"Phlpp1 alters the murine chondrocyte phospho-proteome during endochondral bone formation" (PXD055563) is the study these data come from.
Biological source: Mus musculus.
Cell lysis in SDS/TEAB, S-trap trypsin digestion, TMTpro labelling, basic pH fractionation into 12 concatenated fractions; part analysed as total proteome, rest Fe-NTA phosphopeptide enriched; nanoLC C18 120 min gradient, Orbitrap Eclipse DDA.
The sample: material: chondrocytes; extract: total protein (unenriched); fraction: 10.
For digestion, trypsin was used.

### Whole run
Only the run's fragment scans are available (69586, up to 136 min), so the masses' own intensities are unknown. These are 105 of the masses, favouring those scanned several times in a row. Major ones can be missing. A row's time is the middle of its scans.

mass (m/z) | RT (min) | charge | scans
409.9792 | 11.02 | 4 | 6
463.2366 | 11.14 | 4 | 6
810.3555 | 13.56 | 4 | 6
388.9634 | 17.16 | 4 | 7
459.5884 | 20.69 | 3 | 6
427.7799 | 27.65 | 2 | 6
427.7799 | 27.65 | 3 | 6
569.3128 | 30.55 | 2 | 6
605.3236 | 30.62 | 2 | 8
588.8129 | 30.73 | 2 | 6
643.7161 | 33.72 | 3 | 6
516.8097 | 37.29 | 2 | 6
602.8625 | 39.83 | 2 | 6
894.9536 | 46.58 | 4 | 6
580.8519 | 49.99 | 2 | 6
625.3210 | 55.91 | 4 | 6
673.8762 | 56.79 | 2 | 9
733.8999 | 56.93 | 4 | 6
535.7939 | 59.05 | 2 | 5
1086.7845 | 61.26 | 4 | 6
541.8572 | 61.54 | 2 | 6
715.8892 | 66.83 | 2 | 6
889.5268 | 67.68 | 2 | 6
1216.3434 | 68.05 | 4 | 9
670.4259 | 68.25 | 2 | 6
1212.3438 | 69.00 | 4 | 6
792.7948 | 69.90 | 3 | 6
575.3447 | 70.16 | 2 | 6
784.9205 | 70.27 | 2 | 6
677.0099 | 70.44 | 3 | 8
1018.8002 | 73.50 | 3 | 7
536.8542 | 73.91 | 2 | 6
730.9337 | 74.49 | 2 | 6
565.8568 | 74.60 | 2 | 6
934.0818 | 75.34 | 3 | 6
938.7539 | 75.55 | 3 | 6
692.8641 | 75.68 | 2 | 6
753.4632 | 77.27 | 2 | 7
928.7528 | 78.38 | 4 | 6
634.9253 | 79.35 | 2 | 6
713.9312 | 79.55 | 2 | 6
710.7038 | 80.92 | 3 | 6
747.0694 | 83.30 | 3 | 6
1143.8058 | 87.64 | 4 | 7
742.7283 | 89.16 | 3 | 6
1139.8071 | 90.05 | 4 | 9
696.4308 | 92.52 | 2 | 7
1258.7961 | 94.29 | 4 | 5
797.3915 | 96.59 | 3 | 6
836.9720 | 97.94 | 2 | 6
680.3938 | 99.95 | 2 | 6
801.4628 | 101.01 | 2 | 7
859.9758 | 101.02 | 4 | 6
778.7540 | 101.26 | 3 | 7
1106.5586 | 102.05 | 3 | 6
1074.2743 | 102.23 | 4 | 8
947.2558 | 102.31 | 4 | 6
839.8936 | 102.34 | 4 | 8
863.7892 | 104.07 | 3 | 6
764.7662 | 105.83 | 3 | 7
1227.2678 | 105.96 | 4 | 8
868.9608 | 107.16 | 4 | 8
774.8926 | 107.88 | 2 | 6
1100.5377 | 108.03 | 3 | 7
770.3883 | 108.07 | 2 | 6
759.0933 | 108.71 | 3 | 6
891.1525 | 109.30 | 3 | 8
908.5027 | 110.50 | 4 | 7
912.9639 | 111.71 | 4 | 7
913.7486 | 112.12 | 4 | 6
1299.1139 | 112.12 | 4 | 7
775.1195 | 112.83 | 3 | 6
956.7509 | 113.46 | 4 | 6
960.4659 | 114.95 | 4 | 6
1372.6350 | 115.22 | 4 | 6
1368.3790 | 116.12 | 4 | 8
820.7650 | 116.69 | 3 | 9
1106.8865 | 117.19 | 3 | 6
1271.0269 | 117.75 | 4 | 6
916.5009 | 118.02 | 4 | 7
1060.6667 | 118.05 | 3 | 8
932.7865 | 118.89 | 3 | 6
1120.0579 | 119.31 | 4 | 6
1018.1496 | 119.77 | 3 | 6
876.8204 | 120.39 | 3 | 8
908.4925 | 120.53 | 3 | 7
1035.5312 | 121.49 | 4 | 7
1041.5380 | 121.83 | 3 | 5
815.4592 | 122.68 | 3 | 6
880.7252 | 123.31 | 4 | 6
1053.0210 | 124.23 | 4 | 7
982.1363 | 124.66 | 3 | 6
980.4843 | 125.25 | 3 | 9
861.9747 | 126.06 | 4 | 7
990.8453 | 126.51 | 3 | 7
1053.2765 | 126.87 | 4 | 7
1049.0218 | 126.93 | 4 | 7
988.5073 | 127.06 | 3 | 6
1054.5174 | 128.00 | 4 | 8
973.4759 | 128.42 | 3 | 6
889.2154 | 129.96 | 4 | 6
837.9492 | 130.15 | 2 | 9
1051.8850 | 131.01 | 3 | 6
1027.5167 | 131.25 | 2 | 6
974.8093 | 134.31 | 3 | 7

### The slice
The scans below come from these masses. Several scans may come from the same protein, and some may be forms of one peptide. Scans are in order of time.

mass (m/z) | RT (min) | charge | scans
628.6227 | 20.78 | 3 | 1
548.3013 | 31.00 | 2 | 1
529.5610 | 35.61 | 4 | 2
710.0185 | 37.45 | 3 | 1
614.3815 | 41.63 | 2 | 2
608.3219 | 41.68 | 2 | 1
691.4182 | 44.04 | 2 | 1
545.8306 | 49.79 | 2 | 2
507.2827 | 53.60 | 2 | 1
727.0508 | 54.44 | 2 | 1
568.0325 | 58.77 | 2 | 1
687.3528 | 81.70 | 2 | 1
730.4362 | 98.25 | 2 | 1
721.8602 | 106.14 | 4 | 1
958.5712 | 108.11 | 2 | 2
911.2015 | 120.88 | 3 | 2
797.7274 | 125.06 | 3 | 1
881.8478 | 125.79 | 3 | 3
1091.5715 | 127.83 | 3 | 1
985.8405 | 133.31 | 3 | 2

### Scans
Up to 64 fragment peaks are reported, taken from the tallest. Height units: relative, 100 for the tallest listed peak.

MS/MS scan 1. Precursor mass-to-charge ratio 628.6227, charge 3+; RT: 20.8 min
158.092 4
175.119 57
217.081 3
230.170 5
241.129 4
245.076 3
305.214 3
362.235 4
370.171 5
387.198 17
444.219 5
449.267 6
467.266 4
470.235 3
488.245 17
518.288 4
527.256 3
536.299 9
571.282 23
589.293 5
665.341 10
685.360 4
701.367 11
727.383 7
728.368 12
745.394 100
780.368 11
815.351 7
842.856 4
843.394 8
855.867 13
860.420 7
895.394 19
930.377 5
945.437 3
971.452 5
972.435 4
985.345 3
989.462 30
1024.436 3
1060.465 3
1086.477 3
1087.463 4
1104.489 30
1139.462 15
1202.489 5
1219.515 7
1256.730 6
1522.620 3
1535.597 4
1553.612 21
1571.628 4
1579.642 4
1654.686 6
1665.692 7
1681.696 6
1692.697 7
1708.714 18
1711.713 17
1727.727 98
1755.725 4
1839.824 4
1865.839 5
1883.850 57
Candidate sequences:
1) (tmtpro)-GSSEDDEDTRTPDR: 99%
Protein: LEM domain-containing protein 2 (Lemd2, Q6DVA0)
Ions assigned: 158.09 y1-NH3 | 175.12 y1 | 217.08 internal SE | 245.08 internal ED | 305.21 intact tag | 362.24 b1 | 370.17 y3-NH3 | 387.20 y3 | 449.27 b2 | 470.24 y4-H2O | 488.25 y4 | 518.29 b3-H2O | 536.30 b3 | 665.34 b4 | 727.38 y6-H2O | 728.37 y6-NH3 | 745.39 y6 | 780.37 b5 | 843.39 y7-NH3 | 860.42 y7 | 895.39 b6 | 971.45 y8-H2O | 972.44 y8-NH3 | 989.46 y8 | 1024.44 b7 | 1086.48 y9-H2O | 1087.46 y9-NH3 | 1104.49 y9 | 1139.46 b8 | 1202.49 y10-NH3 | 1219.52 y10 | 1522.62 y13 | 1692.70 b13-NH3 | 1883.85 precursor

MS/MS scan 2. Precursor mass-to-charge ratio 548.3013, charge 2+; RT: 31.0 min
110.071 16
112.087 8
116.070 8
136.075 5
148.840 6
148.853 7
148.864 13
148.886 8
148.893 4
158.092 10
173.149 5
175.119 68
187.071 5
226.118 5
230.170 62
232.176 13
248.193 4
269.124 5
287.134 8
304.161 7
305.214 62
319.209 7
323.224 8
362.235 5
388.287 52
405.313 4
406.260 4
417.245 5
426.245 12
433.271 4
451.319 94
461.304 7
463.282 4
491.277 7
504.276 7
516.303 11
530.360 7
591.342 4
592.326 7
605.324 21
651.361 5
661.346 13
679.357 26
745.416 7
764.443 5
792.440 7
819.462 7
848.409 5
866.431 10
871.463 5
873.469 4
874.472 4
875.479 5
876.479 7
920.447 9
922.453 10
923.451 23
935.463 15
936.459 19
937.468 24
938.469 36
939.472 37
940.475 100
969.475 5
Candidate sequences:
1) (tmtpro)-GETSIER: 99%
Protein: Palmitoyltransferase ZDHHC16 (Zdhhc16, Q9ESG8)
Ions assigned: 112.09 Imm-R-NH3 | 158.09 y1-NH3 | 175.12 y1 | 287.13 y2-NH3 | 304.16 y2 | 305.21 intact tag | 362.24 b1 | 417.25 y3 | 463.28 a2 | 491.28 b2 | 504.28 y4 | 592.33 b3 | 605.32 y5 | 651.36 a4 | 661.35 b4-H2O | 679.36 b4 | 764.44 a5 | 792.44 b5

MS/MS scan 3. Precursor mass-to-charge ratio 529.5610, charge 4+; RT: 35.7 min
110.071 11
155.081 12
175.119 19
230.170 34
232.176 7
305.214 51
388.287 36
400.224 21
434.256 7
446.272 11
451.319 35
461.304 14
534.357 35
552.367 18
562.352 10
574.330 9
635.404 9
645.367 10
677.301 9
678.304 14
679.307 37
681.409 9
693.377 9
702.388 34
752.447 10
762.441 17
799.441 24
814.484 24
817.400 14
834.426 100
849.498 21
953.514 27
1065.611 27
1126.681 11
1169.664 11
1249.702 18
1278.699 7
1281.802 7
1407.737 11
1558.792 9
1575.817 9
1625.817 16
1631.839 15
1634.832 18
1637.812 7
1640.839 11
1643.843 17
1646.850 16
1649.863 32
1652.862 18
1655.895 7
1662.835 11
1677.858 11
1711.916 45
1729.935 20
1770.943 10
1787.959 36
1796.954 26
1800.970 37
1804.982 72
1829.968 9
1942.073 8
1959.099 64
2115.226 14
Candidate sequences:
1) (tmtpro)-EREDK(tmtpro)PAETK(tmtpro): 99%
Protein: LIM domain and actin-binding protein 1 (Lima1, Q9ERG0)
Ions assigned: 305.21 intact tag | 434.26 b1 | 451.32 y1 | 534.36 y2-H2O | 552.37 y2 | 681.41 y3 | 752.45 y4 | 817.40 b4-NH3 | 834.43 b4 | 849.50 y5 | 1249.70 b5-NH3 | 1281.80 y6 | 2115.23 precursor

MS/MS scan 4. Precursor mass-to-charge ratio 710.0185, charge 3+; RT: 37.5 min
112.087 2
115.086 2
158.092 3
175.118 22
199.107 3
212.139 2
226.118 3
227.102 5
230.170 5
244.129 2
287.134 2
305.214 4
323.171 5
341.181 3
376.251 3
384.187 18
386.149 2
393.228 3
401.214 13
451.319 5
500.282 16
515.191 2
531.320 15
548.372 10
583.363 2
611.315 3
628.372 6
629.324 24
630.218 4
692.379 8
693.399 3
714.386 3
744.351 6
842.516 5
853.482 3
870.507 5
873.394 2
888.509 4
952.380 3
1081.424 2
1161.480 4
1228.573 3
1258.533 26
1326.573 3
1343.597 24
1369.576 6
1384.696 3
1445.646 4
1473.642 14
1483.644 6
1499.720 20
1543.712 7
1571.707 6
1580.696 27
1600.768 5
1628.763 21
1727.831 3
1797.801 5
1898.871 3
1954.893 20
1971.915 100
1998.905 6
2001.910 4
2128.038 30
Candidate sequences:
1) (tmtpro)-SRPPQPC(cam)QEDEVPER: 99%
Protein: Phospholipid phosphatase 2 (Plpp2, Q9DAX2)
Ions assigned: 112.09 Imm-R-NH3 | 158.09 y1-NH3 | 175.12 y1 | 199.11 internal PE-CO | 226.12 internal PQ | 227.10 internal PE | 287.13 y2-NH3 | 305.21 intact tag | 323.17 internal PPQ | 384.19 y3-NH3 | 386.15 internal QPC(cam) | 401.21 y3 | 500.28 y4 | 515.19 internal PC(cam)QE | 531.32 b2-NH3 | 611.32 y5-H2O | 628.37 b3-NH3 | 629.32 y5 | 630.22 internal PC(cam)QED | 744.35 y6 | 842.52 a5 | 853.48 b5-NH3 | 870.51 b5 | 873.39 y7 | 1161.48 y9 | 1258.53 y10 | 1369.58 y11-NH3 | 1384.70 b9 | 1483.64 y12 | 1499.72 b10 | 1580.70 y13 | 1600.77 a11 | 1628.76 b11 | 1727.83 b12 | 2128.04 precursor

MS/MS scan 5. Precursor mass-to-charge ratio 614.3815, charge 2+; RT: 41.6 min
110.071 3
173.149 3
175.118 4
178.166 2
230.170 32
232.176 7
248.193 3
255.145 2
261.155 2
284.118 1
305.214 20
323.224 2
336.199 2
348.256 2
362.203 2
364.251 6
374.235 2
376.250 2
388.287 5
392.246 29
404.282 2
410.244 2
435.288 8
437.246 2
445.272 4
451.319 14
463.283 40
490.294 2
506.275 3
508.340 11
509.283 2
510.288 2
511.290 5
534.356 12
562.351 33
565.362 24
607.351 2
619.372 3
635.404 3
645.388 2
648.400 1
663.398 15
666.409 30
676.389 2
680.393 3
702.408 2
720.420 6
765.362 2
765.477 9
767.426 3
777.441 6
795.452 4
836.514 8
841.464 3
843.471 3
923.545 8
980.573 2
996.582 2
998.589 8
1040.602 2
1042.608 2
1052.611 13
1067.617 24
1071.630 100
Candidate sequences:
1) (tmtpro)-SAVTGGK(tmtpro): 99%
Protein: Zinc finger CCCH-type antiviral protein 1 (Zc3hav1, Q3UPF5)
Ions assigned: 305.21 intact tag | 364.25 a1 | 374.24 y5-H2O^2+ | 392.25 b1 | 410.24 y6-NH3^2+ | 435.29 a2 | 445.27 b2-H2O | 451.32 y1 | 463.28 b2 | 508.34 y2 | 534.36 a3 | 562.35 b3 | 565.36 y3 | 635.40 a4 | 645.39 b4-H2O | 648.40 y4-H2O | 663.40 b4 | 666.41 y4 | 702.41 b5-H2O | 720.42 b5 | 765.48 y5 | 777.44 b6 | 836.51 y6

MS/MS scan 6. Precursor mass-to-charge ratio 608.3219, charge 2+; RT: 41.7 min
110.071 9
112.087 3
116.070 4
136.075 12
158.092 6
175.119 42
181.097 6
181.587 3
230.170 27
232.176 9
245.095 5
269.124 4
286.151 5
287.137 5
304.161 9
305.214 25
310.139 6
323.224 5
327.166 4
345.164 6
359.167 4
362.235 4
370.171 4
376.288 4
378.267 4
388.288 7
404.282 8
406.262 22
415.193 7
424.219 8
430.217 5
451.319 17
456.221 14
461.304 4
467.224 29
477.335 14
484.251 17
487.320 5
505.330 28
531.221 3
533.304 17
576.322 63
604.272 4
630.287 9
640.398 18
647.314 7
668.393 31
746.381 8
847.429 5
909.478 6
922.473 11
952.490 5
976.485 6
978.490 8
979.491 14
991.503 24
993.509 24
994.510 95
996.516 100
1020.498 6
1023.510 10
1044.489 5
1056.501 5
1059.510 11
Candidate sequences:
1) (tmtpro)-TVYPM(ox)ER: 98%
Protein: LIM domain and actin-binding protein 1 (Lima1, Q9ERG0) (or a close relative)
Ions assigned: 112.09 Imm-R-NH3 | 136.08 Imm-Y | 158.09 y1-NH3 | 175.12 y1 | 286.15 y2-H2O | 287.14 y2-NH3 | 304.16 y2 | 305.21 intact tag | 378.27 a1 | 406.26 b1 | 477.34 a2 | 484.25 y4-CH4SO | 487.32 b2-H2O | 505.33 b2 | 531.22 y4-NH3 | 576.32 precursor-CH4SO^2+ | 640.40 a3 | 647.31 y5-CH4SO | 668.39 b3 | 746.38 y6-CH4SO | 1023.51 b6-H2O

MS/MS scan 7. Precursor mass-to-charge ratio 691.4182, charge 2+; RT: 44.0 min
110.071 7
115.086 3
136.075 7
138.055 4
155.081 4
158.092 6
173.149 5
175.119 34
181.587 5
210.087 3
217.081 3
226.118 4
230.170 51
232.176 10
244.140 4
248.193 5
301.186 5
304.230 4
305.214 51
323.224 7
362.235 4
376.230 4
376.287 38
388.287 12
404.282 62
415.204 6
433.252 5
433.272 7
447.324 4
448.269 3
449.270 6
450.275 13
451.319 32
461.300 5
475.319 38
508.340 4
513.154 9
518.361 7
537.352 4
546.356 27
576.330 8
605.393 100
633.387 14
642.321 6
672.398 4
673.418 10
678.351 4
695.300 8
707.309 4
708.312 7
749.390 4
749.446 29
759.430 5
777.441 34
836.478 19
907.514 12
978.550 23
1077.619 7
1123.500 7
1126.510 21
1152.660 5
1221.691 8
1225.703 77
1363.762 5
Candidate sequences:
1) (tmtpro)-VAASGSPGK(tmtpro): 99%
Protein: Zinc finger CCCH-type antiviral protein 1 (Zc3hav1, Q3UPF5)
Ions assigned: 155.08 internal PG | 305.21 intact tag | 376.29 a1 | 404.28 b1 | 447.32 a2 | 451.32 y1 | 475.32 b2 | 508.34 y2 | 518.36 a3 | 546.36 b3 | 605.39 y3 | 633.39 b4 | 672.40 b5-H2O | 749.45 y5 | 759.43 b6-H2O | 777.44 b6 | 836.48 y6 | 907.51 y7 | 978.55 y8

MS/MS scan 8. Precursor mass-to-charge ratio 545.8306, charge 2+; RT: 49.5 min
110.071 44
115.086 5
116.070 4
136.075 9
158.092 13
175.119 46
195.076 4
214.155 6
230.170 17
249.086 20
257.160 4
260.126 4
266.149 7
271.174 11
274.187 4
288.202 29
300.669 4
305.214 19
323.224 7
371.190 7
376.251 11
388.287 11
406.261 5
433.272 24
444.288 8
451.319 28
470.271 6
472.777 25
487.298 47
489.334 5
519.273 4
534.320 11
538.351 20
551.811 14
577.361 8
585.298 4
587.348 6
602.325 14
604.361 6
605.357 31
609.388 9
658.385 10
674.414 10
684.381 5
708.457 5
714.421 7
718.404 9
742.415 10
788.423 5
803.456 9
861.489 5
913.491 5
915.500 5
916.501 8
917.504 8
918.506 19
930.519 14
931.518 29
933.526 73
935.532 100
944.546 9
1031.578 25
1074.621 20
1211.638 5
Candidate sequences:
1) (tmtpro)-AGAVDVVR: 90%
Protein: Membrane-associated phosphatidylinositol transfer protein 2 (Pitpnm2, Q6ZPQ6) (or a close relative)
Ions assigned: 158.09 y1-NH3 | 175.12 y1 | 257.16 y2-NH3 | 274.19 y2 | 305.21 intact tag | 376.25 b1 | 433.27 b2 | 470.27 y4-H2O | 587.35 y5 | 658.39 y6 | 718.40 b5

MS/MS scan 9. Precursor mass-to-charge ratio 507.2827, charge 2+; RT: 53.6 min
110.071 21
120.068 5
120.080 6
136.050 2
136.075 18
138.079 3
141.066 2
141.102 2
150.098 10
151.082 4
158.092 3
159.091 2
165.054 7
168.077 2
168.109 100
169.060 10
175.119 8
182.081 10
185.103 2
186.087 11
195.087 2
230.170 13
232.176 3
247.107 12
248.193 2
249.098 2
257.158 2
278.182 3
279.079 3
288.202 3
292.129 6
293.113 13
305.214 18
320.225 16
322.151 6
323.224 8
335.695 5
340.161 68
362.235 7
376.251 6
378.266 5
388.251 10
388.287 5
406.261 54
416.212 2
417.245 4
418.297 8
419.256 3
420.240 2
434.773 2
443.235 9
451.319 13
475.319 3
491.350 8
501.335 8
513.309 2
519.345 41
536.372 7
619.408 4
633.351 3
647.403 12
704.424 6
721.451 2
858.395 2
Candidate sequences: no confident match

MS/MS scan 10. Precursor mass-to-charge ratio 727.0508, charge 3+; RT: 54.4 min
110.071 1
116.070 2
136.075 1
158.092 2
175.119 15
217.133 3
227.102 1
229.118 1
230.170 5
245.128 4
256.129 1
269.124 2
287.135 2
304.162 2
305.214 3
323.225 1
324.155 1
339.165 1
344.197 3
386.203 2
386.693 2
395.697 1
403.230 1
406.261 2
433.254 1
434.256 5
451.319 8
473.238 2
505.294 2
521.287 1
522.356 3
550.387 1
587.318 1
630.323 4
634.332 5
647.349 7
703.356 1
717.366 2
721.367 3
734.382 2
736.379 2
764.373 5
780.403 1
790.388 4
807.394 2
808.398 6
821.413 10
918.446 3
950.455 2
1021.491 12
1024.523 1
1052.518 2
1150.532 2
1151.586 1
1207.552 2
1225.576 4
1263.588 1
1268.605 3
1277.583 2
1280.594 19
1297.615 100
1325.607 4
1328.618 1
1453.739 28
Candidate sequences:
1) (tmtpro)-SENEPGPPEAESTVK(tmtpro): 90%
Protein: Pseudouridylate synthase 7 homolog (Pus7, Q91VU7)
Ions assigned: 305.21 intact tag | 434.26 y5^2+ | 451.32 y1 | 521.29 b2 | 550.39 y2 | 721.37 precursor-NH3^3+ | 736.38 a4 | 764.37 b4 | 821.41 y13-NH3^2+ | 918.45 b6

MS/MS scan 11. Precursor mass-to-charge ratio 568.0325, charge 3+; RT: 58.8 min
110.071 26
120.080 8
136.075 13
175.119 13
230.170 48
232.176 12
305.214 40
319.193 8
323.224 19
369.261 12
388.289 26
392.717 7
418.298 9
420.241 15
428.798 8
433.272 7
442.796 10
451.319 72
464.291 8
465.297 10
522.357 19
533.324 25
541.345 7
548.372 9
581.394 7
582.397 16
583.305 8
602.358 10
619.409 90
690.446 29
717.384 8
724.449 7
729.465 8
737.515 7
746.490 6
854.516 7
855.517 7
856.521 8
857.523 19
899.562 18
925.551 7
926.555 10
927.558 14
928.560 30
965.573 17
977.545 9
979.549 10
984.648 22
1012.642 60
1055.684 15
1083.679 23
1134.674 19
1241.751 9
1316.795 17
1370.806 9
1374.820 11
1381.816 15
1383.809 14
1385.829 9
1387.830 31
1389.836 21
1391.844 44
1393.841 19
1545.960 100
Candidate sequences:
1) (tmtpro)-K(tmtpro)FQAPAK(tmtpro): 99%
Protein: LIM domain and actin-binding protein 1 (Lima1, Q9ERG0)
Ions assigned: 120.08 Imm-F | 305.21 intact tag | 369.26 b1^2+ | 442.80 b2^2+ | 451.32 y1 | 522.36 y2 | 619.41 y3 | 690.45 y4 | 737.52 b1 | 965.57 y6 | 984.65 a3 | 1012.64 b3 | 1055.68 a4 | 1083.68 b4

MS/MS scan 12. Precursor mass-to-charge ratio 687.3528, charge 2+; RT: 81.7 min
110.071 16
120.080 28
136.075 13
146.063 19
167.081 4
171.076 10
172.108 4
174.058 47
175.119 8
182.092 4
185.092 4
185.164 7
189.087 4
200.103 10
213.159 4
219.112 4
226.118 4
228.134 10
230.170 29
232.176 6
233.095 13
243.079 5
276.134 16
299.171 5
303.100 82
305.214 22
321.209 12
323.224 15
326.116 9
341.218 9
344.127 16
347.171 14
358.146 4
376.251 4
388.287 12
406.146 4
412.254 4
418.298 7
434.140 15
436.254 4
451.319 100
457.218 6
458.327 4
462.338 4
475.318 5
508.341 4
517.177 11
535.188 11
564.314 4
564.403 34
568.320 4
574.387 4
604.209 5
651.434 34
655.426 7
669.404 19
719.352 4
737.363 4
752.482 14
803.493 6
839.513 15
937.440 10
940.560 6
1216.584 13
Candidate sequences:
1) (ac)-MEMTSTSLK(tmtpro): 99%
Protein: Pseudouridylate synthase 7 homolog (Pus7, Q91VU7)
Ions assigned: 146.06 a1 | 171.08 internal TS-H2O | 174.06 b1 | 189.09 internal TS | 233.10 internal MT | 303.10 b2 | 305.21 intact tag | 406.15 a3 | 434.14 b3 | 451.32 y1 | 517.18 b4-H2O | 535.19 b4 | 564.40 y2 | 604.21 b5-H2O | 651.43 y3 | 752.48 y4 | 839.51 y5 | 940.56 y6

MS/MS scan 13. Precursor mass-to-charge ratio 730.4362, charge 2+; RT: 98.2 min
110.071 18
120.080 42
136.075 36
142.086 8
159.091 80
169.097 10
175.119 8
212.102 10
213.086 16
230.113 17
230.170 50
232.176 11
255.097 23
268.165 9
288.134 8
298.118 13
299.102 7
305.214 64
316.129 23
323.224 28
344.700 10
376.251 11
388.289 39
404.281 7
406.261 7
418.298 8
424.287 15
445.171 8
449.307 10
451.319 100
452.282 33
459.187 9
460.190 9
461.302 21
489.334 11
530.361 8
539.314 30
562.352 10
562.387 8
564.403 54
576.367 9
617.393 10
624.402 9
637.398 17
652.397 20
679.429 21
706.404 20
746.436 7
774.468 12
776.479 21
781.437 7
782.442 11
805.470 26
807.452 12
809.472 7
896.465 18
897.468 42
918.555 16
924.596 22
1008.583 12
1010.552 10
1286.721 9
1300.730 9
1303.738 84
Candidate sequences:
1) (tmtpro)-FSIEDLK(tmtpro): 95%
Protein: Thymocyte nuclear protein 1 (Thyn1, Q91YJ3)
Ions assigned: 120.08 Imm-F | 305.21 intact tag | 424.29 a1 | 451.32 y1 | 452.28 b1 | 539.31 b2 | 564.40 y2 | 624.40 a3 | 652.40 b3 | 679.43 y3 | 781.44 b4 | 896.47 b5 | 1008.58 y6

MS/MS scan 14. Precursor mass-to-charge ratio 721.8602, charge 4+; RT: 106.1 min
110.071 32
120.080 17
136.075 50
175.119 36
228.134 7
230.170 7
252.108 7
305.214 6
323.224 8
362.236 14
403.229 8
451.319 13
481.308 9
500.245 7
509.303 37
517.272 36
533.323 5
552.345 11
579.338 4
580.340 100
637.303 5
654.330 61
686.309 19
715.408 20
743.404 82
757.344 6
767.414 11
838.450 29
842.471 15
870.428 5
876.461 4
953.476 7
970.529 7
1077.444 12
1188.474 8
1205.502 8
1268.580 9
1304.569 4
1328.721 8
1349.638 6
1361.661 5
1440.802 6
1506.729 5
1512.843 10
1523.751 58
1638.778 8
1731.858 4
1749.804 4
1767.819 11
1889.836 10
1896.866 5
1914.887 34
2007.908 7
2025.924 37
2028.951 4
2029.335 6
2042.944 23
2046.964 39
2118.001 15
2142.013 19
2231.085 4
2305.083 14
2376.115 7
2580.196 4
Candidate sequences:
1) (tmtpro)-GFAYVQFEDVRDAEDALHNLDR: 99%
Protein: Serine/arginine-rich splicing factor 10 (Srsf10, Q9R0U0)
Ions assigned: 110.07 Imm-H | 120.08 Imm-F | 136.08 Imm-Y | 175.12 y1 | 228.13 internal VQ | 252.11 internal HN | 305.21 intact tag | 362.24 b1 | 403.23 y3 | 481.31 a2 | 500.25 y4-NH3 | 509.30 b2 | 517.27 y4 | 552.35 a3 | 580.34 b3 | 637.30 y5-NH3 | 654.33 y5 | 715.41 a4 | 743.40 b4 | 767.41 y6 | 838.45 y7 | 842.47 b5 | 953.48 y8 | 970.53 b6 | 1268.58 y11 | 1361.66 b9 | 1506.73 y13-NH3 | 1523.75 y13 | 1638.78 y14 | 1731.86 b12 | 1749.80 y15-H2O | 1767.82 y15 | 1896.87 y16-H2O | 1914.89 y16 | 2025.92 y17-NH3 | 2028.95 b15-H2O | 2042.94 y17 | 2046.96 b15 | 2118.00 b16 | 2142.01 y18 | 2231.09 b17 | 2305.08 y19 | 2376.12 y20

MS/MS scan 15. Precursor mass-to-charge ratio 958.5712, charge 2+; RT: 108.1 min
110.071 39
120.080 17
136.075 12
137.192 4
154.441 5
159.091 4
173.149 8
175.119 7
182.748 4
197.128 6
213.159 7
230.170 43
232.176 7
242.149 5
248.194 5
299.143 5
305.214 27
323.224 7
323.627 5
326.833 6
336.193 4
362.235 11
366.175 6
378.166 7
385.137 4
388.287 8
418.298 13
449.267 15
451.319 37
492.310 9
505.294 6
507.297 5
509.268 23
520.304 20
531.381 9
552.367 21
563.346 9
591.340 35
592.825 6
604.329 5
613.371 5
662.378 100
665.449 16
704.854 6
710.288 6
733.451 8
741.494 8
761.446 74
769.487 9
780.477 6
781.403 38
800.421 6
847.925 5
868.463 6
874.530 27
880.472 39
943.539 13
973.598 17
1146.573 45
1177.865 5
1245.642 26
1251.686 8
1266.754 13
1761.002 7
Candidate sequences:
1) (tmtpro)-GSAAAVIVYDITK(tmtpro): 99%
Protein: Ras-related protein Rab-31 (Rab31, Q921E2)
Ions assigned: 136.08 Imm-Y | 213.16 internal VI | 242.15 internal AAV | 305.21 intact tag | 362.24 b1 | 378.17 internal VYD | 449.27 b2 | 451.32 y1 | 492.31 a3 | 520.30 b3 | 552.37 y2 | 563.35 a4 | 591.34 b4 | 662.38 b5 | 665.45 y3 | 733.45 a6 | 761.45 b6 | 780.48 y4 | 874.53 b7 | 943.54 y5 | 973.60 b8 | 1251.69 b10

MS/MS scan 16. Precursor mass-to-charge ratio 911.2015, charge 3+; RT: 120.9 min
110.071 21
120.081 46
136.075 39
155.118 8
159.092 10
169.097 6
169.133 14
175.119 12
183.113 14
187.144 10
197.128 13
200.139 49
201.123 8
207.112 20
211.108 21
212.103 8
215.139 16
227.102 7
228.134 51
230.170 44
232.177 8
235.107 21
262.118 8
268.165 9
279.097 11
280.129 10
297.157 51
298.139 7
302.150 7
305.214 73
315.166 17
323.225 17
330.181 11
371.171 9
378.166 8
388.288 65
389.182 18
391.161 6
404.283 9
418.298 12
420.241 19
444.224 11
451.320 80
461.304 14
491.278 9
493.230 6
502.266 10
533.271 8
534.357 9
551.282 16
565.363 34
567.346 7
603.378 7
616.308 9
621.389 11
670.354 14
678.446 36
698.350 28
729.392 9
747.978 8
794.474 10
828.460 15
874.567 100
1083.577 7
Candidate sequences:
1) NLSFATIYDVLSTK(tmtpro)PVLNK(tmtpro): 90%
Protein: Acid ceramidase (Asah1, Q9WV54)
Ions assigned: 120.08 Imm-F | 136.08 Imm-Y | 169.13 internal PV-CO | 183.11 internal LS-H2O | 187.14 internal TI-CO | 197.13 internal PV | 200.14 a2 | 201.12 internal LS | 207.11 internal SF-CO | 211.11 b2-NH3 | 215.14 internal TI | 228.13 b2 | 235.11 internal SF | 279.10 internal YD | 297.16 b3-H2O | 298.14 b3-NH3 | 305.21 intact tag | 315.17 b3 | 378.17 internal YDV | 444.22 b4-H2O | 451.32 y1 | 493.23 internal TIYD | 533.27 b5 | 534.36 internal TK(tmtpro) | 565.36 y2 | 603.38 internal STK(tmtpro)-H2O | 616.31 b6-H2O | 621.39 internal STK(tmtpro) | 678.45 y3 | 729.39 b7-H2O | 747.98 y8^2+ | 874.57 y5

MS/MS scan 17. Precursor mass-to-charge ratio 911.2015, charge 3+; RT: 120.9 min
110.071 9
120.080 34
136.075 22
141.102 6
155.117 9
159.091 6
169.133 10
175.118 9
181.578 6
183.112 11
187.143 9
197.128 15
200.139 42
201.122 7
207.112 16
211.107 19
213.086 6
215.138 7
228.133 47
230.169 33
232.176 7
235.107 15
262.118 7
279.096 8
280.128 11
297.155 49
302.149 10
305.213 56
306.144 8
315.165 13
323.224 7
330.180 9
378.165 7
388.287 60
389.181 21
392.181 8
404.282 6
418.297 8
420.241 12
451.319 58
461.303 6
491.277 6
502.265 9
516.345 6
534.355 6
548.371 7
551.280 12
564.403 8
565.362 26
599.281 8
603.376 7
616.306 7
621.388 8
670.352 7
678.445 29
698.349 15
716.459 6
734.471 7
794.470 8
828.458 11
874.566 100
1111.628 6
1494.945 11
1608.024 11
Same precursor as scan 16 and at about the same time. Recurring here: that scan's b2, b3, y1, y2, y3 and y5.
Candidate sequences:
1) NLSFATIYDVLSTK(tmtpro)PVLNK(tmtpro): 90%
Protein: Acid ceramidase (Asah1, Q9WV54)
Ions assigned: 120.08 Imm-F | 136.08 Imm-Y | 169.13 internal PV-CO | 183.11 internal LS-H2O | 187.14 internal TI-CO | 197.13 internal PV | 200.14 a2 | 201.12 internal LS | 207.11 internal SF-CO | 211.11 b2-NH3 | 215.14 internal TI | 228.13 b2 | 235.11 internal SF | 279.10 internal YD | 297.16 b3-H2O | 305.21 intact tag | 306.14 internal SFA | 315.17 b3 | 378.17 internal YDV | 392.18 internal IYD | 451.32 y1 | 516.35 internal TK(tmtpro)-H2O | 534.36 internal TK(tmtpro) | 565.36 y2 | 603.38 internal STK(tmtpro)-H2O | 616.31 b6-H2O | 621.39 internal STK(tmtpro) | 678.45 y3 | 734.47 internal LSTK(tmtpro) | 874.57 y5 | 1494.95 y8 | 1608.02 y9

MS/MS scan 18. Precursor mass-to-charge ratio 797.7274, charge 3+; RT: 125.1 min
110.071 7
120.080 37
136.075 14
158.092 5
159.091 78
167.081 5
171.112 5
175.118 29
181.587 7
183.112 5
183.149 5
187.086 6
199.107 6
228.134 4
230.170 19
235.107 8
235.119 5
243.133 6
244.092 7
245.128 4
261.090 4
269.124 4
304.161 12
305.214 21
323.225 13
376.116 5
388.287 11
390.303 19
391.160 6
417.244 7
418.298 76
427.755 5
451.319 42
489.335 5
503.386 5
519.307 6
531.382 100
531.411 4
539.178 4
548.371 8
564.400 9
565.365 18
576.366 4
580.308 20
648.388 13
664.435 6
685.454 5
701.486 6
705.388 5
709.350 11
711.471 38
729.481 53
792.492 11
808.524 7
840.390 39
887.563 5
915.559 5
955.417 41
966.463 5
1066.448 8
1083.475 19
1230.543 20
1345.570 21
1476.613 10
Candidate sequences:
1) (tmtpro)-ILPTWMDFQDMEYIER: 99%
Protein: Zinc finger CCCH-type antiviral protein 1 (Zc3hav1, Q3UPF5)
Ions assigned: 120.08 Imm-F | 136.08 Imm-Y | 158.09 y1-NH3 | 159.09 Imm-W | 171.11 internal PT-CO | 175.12 y1 | 199.11 internal PT | 243.13 internal IE | 244.09 internal QD | 261.09 internal ME | 304.16 y2 | 305.21 intact tag | 376.12 internal DME | 390.30 a1 | 391.16 internal DFQ | 417.24 y3 | 418.30 b1 | 503.39 a2 | 531.38 b2 | 539.18 internal DMEY | 580.31 y4 | 701.49 a4 | 709.35 y5 | 711.47 b4-H2O | 729.48 b4 | 840.39 y6 | 887.56 a5 | 915.56 b5 | 955.42 y7 | 1066.45 y8-NH3 | 1083.48 y8 | 1230.54 y9 | 1345.57 y10 | 1476.61 y11

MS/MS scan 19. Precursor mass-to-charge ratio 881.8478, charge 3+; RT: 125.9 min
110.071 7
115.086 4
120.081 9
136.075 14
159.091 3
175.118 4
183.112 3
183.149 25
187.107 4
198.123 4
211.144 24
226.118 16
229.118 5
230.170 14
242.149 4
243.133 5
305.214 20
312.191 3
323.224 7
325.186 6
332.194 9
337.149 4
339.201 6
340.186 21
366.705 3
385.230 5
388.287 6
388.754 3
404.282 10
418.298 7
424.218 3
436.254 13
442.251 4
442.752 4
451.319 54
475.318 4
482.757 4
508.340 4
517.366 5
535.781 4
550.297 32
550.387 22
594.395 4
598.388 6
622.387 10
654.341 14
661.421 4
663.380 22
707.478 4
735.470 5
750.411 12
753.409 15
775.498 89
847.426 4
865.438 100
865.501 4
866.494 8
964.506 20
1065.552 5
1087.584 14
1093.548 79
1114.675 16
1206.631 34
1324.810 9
Candidate sequences:
1) (tmtpro)-MNLSDVELIPLPLEPQVK(tmtpro): 99%
Protein: Phosphatidylinositol 3-kinase catalytic subunit type 3 (Pik3c3, Q6PF93)
Ions assigned: 183.15 internal IP-CO | 198.12 internal PQ-CO | 211.14 internal IP | 226.12 internal PQ | 229.12 internal VE | 243.13 internal EL | 305.21 intact tag | 325.19 internal PQV | 340.19 internal PLE | 436.25 b1 | 451.32 y1 | 550.30 b2 | 550.39 y2 | 661.42 y3-NH3 | 663.38 b3 | 750.41 b4 | 775.50 y4 | 847.43 b5-H2O | 865.44 b5 | 964.51 b6 | 1065.55 a7 | 1093.55 b7 | 1114.68 y7 | 1206.63 b8 | 1324.81 y9

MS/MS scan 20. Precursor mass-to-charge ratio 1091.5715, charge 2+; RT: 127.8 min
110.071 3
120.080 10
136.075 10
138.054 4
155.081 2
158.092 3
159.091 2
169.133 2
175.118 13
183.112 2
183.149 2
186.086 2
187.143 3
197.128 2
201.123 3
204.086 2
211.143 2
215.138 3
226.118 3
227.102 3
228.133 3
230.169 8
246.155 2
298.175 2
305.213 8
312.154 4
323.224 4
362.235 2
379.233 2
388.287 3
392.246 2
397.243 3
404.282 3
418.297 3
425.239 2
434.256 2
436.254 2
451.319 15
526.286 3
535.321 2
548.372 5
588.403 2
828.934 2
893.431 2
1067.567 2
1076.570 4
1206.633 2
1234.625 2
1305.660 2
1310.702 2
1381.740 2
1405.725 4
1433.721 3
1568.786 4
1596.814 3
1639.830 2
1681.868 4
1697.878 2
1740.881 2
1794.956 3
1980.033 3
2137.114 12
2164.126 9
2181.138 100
Candidate sequences: none found

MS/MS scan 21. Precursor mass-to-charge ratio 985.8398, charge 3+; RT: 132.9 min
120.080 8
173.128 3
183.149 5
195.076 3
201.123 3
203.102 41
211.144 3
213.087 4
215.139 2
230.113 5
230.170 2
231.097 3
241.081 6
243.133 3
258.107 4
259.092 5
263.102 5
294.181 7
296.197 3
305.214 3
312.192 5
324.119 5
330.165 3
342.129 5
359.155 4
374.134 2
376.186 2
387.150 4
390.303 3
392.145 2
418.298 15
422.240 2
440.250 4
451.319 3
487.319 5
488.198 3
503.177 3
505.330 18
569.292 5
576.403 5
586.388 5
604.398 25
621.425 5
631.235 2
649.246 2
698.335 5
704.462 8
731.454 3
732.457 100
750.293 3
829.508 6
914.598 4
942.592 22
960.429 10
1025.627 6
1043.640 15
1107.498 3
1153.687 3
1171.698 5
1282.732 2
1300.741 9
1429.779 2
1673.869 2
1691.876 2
Candidate sequences:
1) (tmtpro)-LSVQPLTQEEFDFILSLEETEPS: 99%
Protein: Thymocyte nuclear protein 1 (Thyn1, Q91YJ3)
Ions assigned: 120.08 Imm-F | 173.13 internal LS-CO | 183.15 internal PL-CO | 201.12 internal LS | 203.10 y2 | 211.14 internal PL | 213.09 internal ET-H2O | 215.14 internal LT | 230.11 internal TQ | 231.10 internal ET | 241.08 internal EE-H2O | 243.13 internal LE | 258.11 internal QE | 259.09 internal EE | 263.10 internal FD | 294.18 internal PLT-H2O | 305.21 intact tag | 312.19 internal PLT | 330.17 internal SLE | 359.16 internal TQE | 374.13 internal EFD-H2O | 376.19 internal DFI | 387.15 internal QEE | 390.30 a1 | 392.15 internal EFD | 418.30 b1 | 440.25 internal QPLT | 487.32 b2-H2O | 488.20 internal TQEE | 505.33 b2 | 569.29 internal PLTQE | 576.40 a3 | 586.39 b3-H2O | 604.40 b3 | 698.34 internal PLTQEE | 704.46 a4 | 732.46 b4 | 829.51 b5 | 914.60 a6 | 942.59 b6 | 1025.63 b7-H2O | 1043.64 b7 | 1153.69 b8-H2O | 1171.70 b8 | 1282.73 b9-H2O | 1300.74 b9 | 1429.78 b10 | 1673.87 b12-H2O | 1691.88 b12

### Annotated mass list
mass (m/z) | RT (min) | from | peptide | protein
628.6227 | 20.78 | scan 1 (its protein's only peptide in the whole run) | (tmtpro)-GSSEDDEDTRTPDR | Lemd2 (rests on one peptide)
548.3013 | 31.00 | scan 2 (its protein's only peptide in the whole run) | (tmtpro)-GETSIER | Zdhhc16 (rests on one peptide)
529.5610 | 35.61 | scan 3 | (tmtpro)-EREDK(tmtpro)PAETK(tmtpro) | Lima1
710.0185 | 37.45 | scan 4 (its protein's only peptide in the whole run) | (tmtpro)-SRPPQPC(cam)QEDEVPER | Plpp2 (rests on one peptide)
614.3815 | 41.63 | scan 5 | (tmtpro)-SAVTGGK(tmtpro) | Zc3hav1
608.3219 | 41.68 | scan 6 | (tmtpro)-TVYPM(ox)ER | Lima1 (or a close relative)
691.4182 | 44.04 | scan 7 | (tmtpro)-VAASGSPGK(tmtpro) | Zc3hav1
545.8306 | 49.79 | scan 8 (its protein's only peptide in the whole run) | (tmtpro)-AGAVDVVR | Pitpnm2 (or a close relative) (rests on one peptide)
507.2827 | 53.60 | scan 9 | unknown | -
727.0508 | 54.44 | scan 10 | (tmtpro)-SENEPGPPEAESTVK(tmtpro) | Pus7
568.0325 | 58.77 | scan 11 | (tmtpro)-K(tmtpro)FQAPAK(tmtpro) | Lima1
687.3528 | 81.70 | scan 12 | (ac)-MEMTSTSLK(tmtpro) | Pus7
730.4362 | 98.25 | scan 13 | (tmtpro)-FSIEDLK(tmtpro) | Thyn1
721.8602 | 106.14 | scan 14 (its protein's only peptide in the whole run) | (tmtpro)-GFAYVQFEDVRDAEDALHNLDR | Srsf10 (rests on one peptide)
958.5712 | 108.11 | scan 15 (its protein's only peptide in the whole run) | (tmtpro)-GSAAAVIVYDITK(tmtpro) | Rab31 (rests on one peptide)
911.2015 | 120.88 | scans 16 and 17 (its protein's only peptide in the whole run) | NLSFATIYDVLSTK(tmtpro)PVLNK(tmtpro) | Asah1 (rests on one peptide)
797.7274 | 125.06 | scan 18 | (tmtpro)-ILPTWMDFQDMEYIER | Zc3hav1
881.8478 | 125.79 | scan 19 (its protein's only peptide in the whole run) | (tmtpro)-MNLSDVELIPLPLEPQVK(tmtpro) | Pik3c3 (rests on one peptide)
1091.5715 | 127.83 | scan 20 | unknown | -
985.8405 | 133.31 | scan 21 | (tmtpro)-LSVQPLTQEEFDFILSLEETEPS | Thyn1

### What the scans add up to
- Scans 3, 6 and 11: 3 peptides of LIM domain and actin-binding protein 1 (Lima1, Q9ERG0). These scans cover residues 379-385, 394-400 and 515-524 of its 753 residues. 1 of the peptides could also come from a close relative.
- Scans 5, 7 and 18: 3 peptides of Zinc finger CCCH-type antiviral protein 1 (Zc3hav1, Q3UPF5). These scans cover residues 498-504, 548-556 and 632-647 of its 946 residues.
- Scans 10 and 12: 2 peptides of Pseudouridylate synthase 7 homolog (Pus7, Q91VU7). These scans cover residues 1-9 and 52-66 of its 660 residues.
- Scans 13 and 21: 2 peptides of Thymocyte nuclear protein 1 (Thyn1, Q91YJ3). These scans cover residues 76-82 and 204-226 of its 226 residues.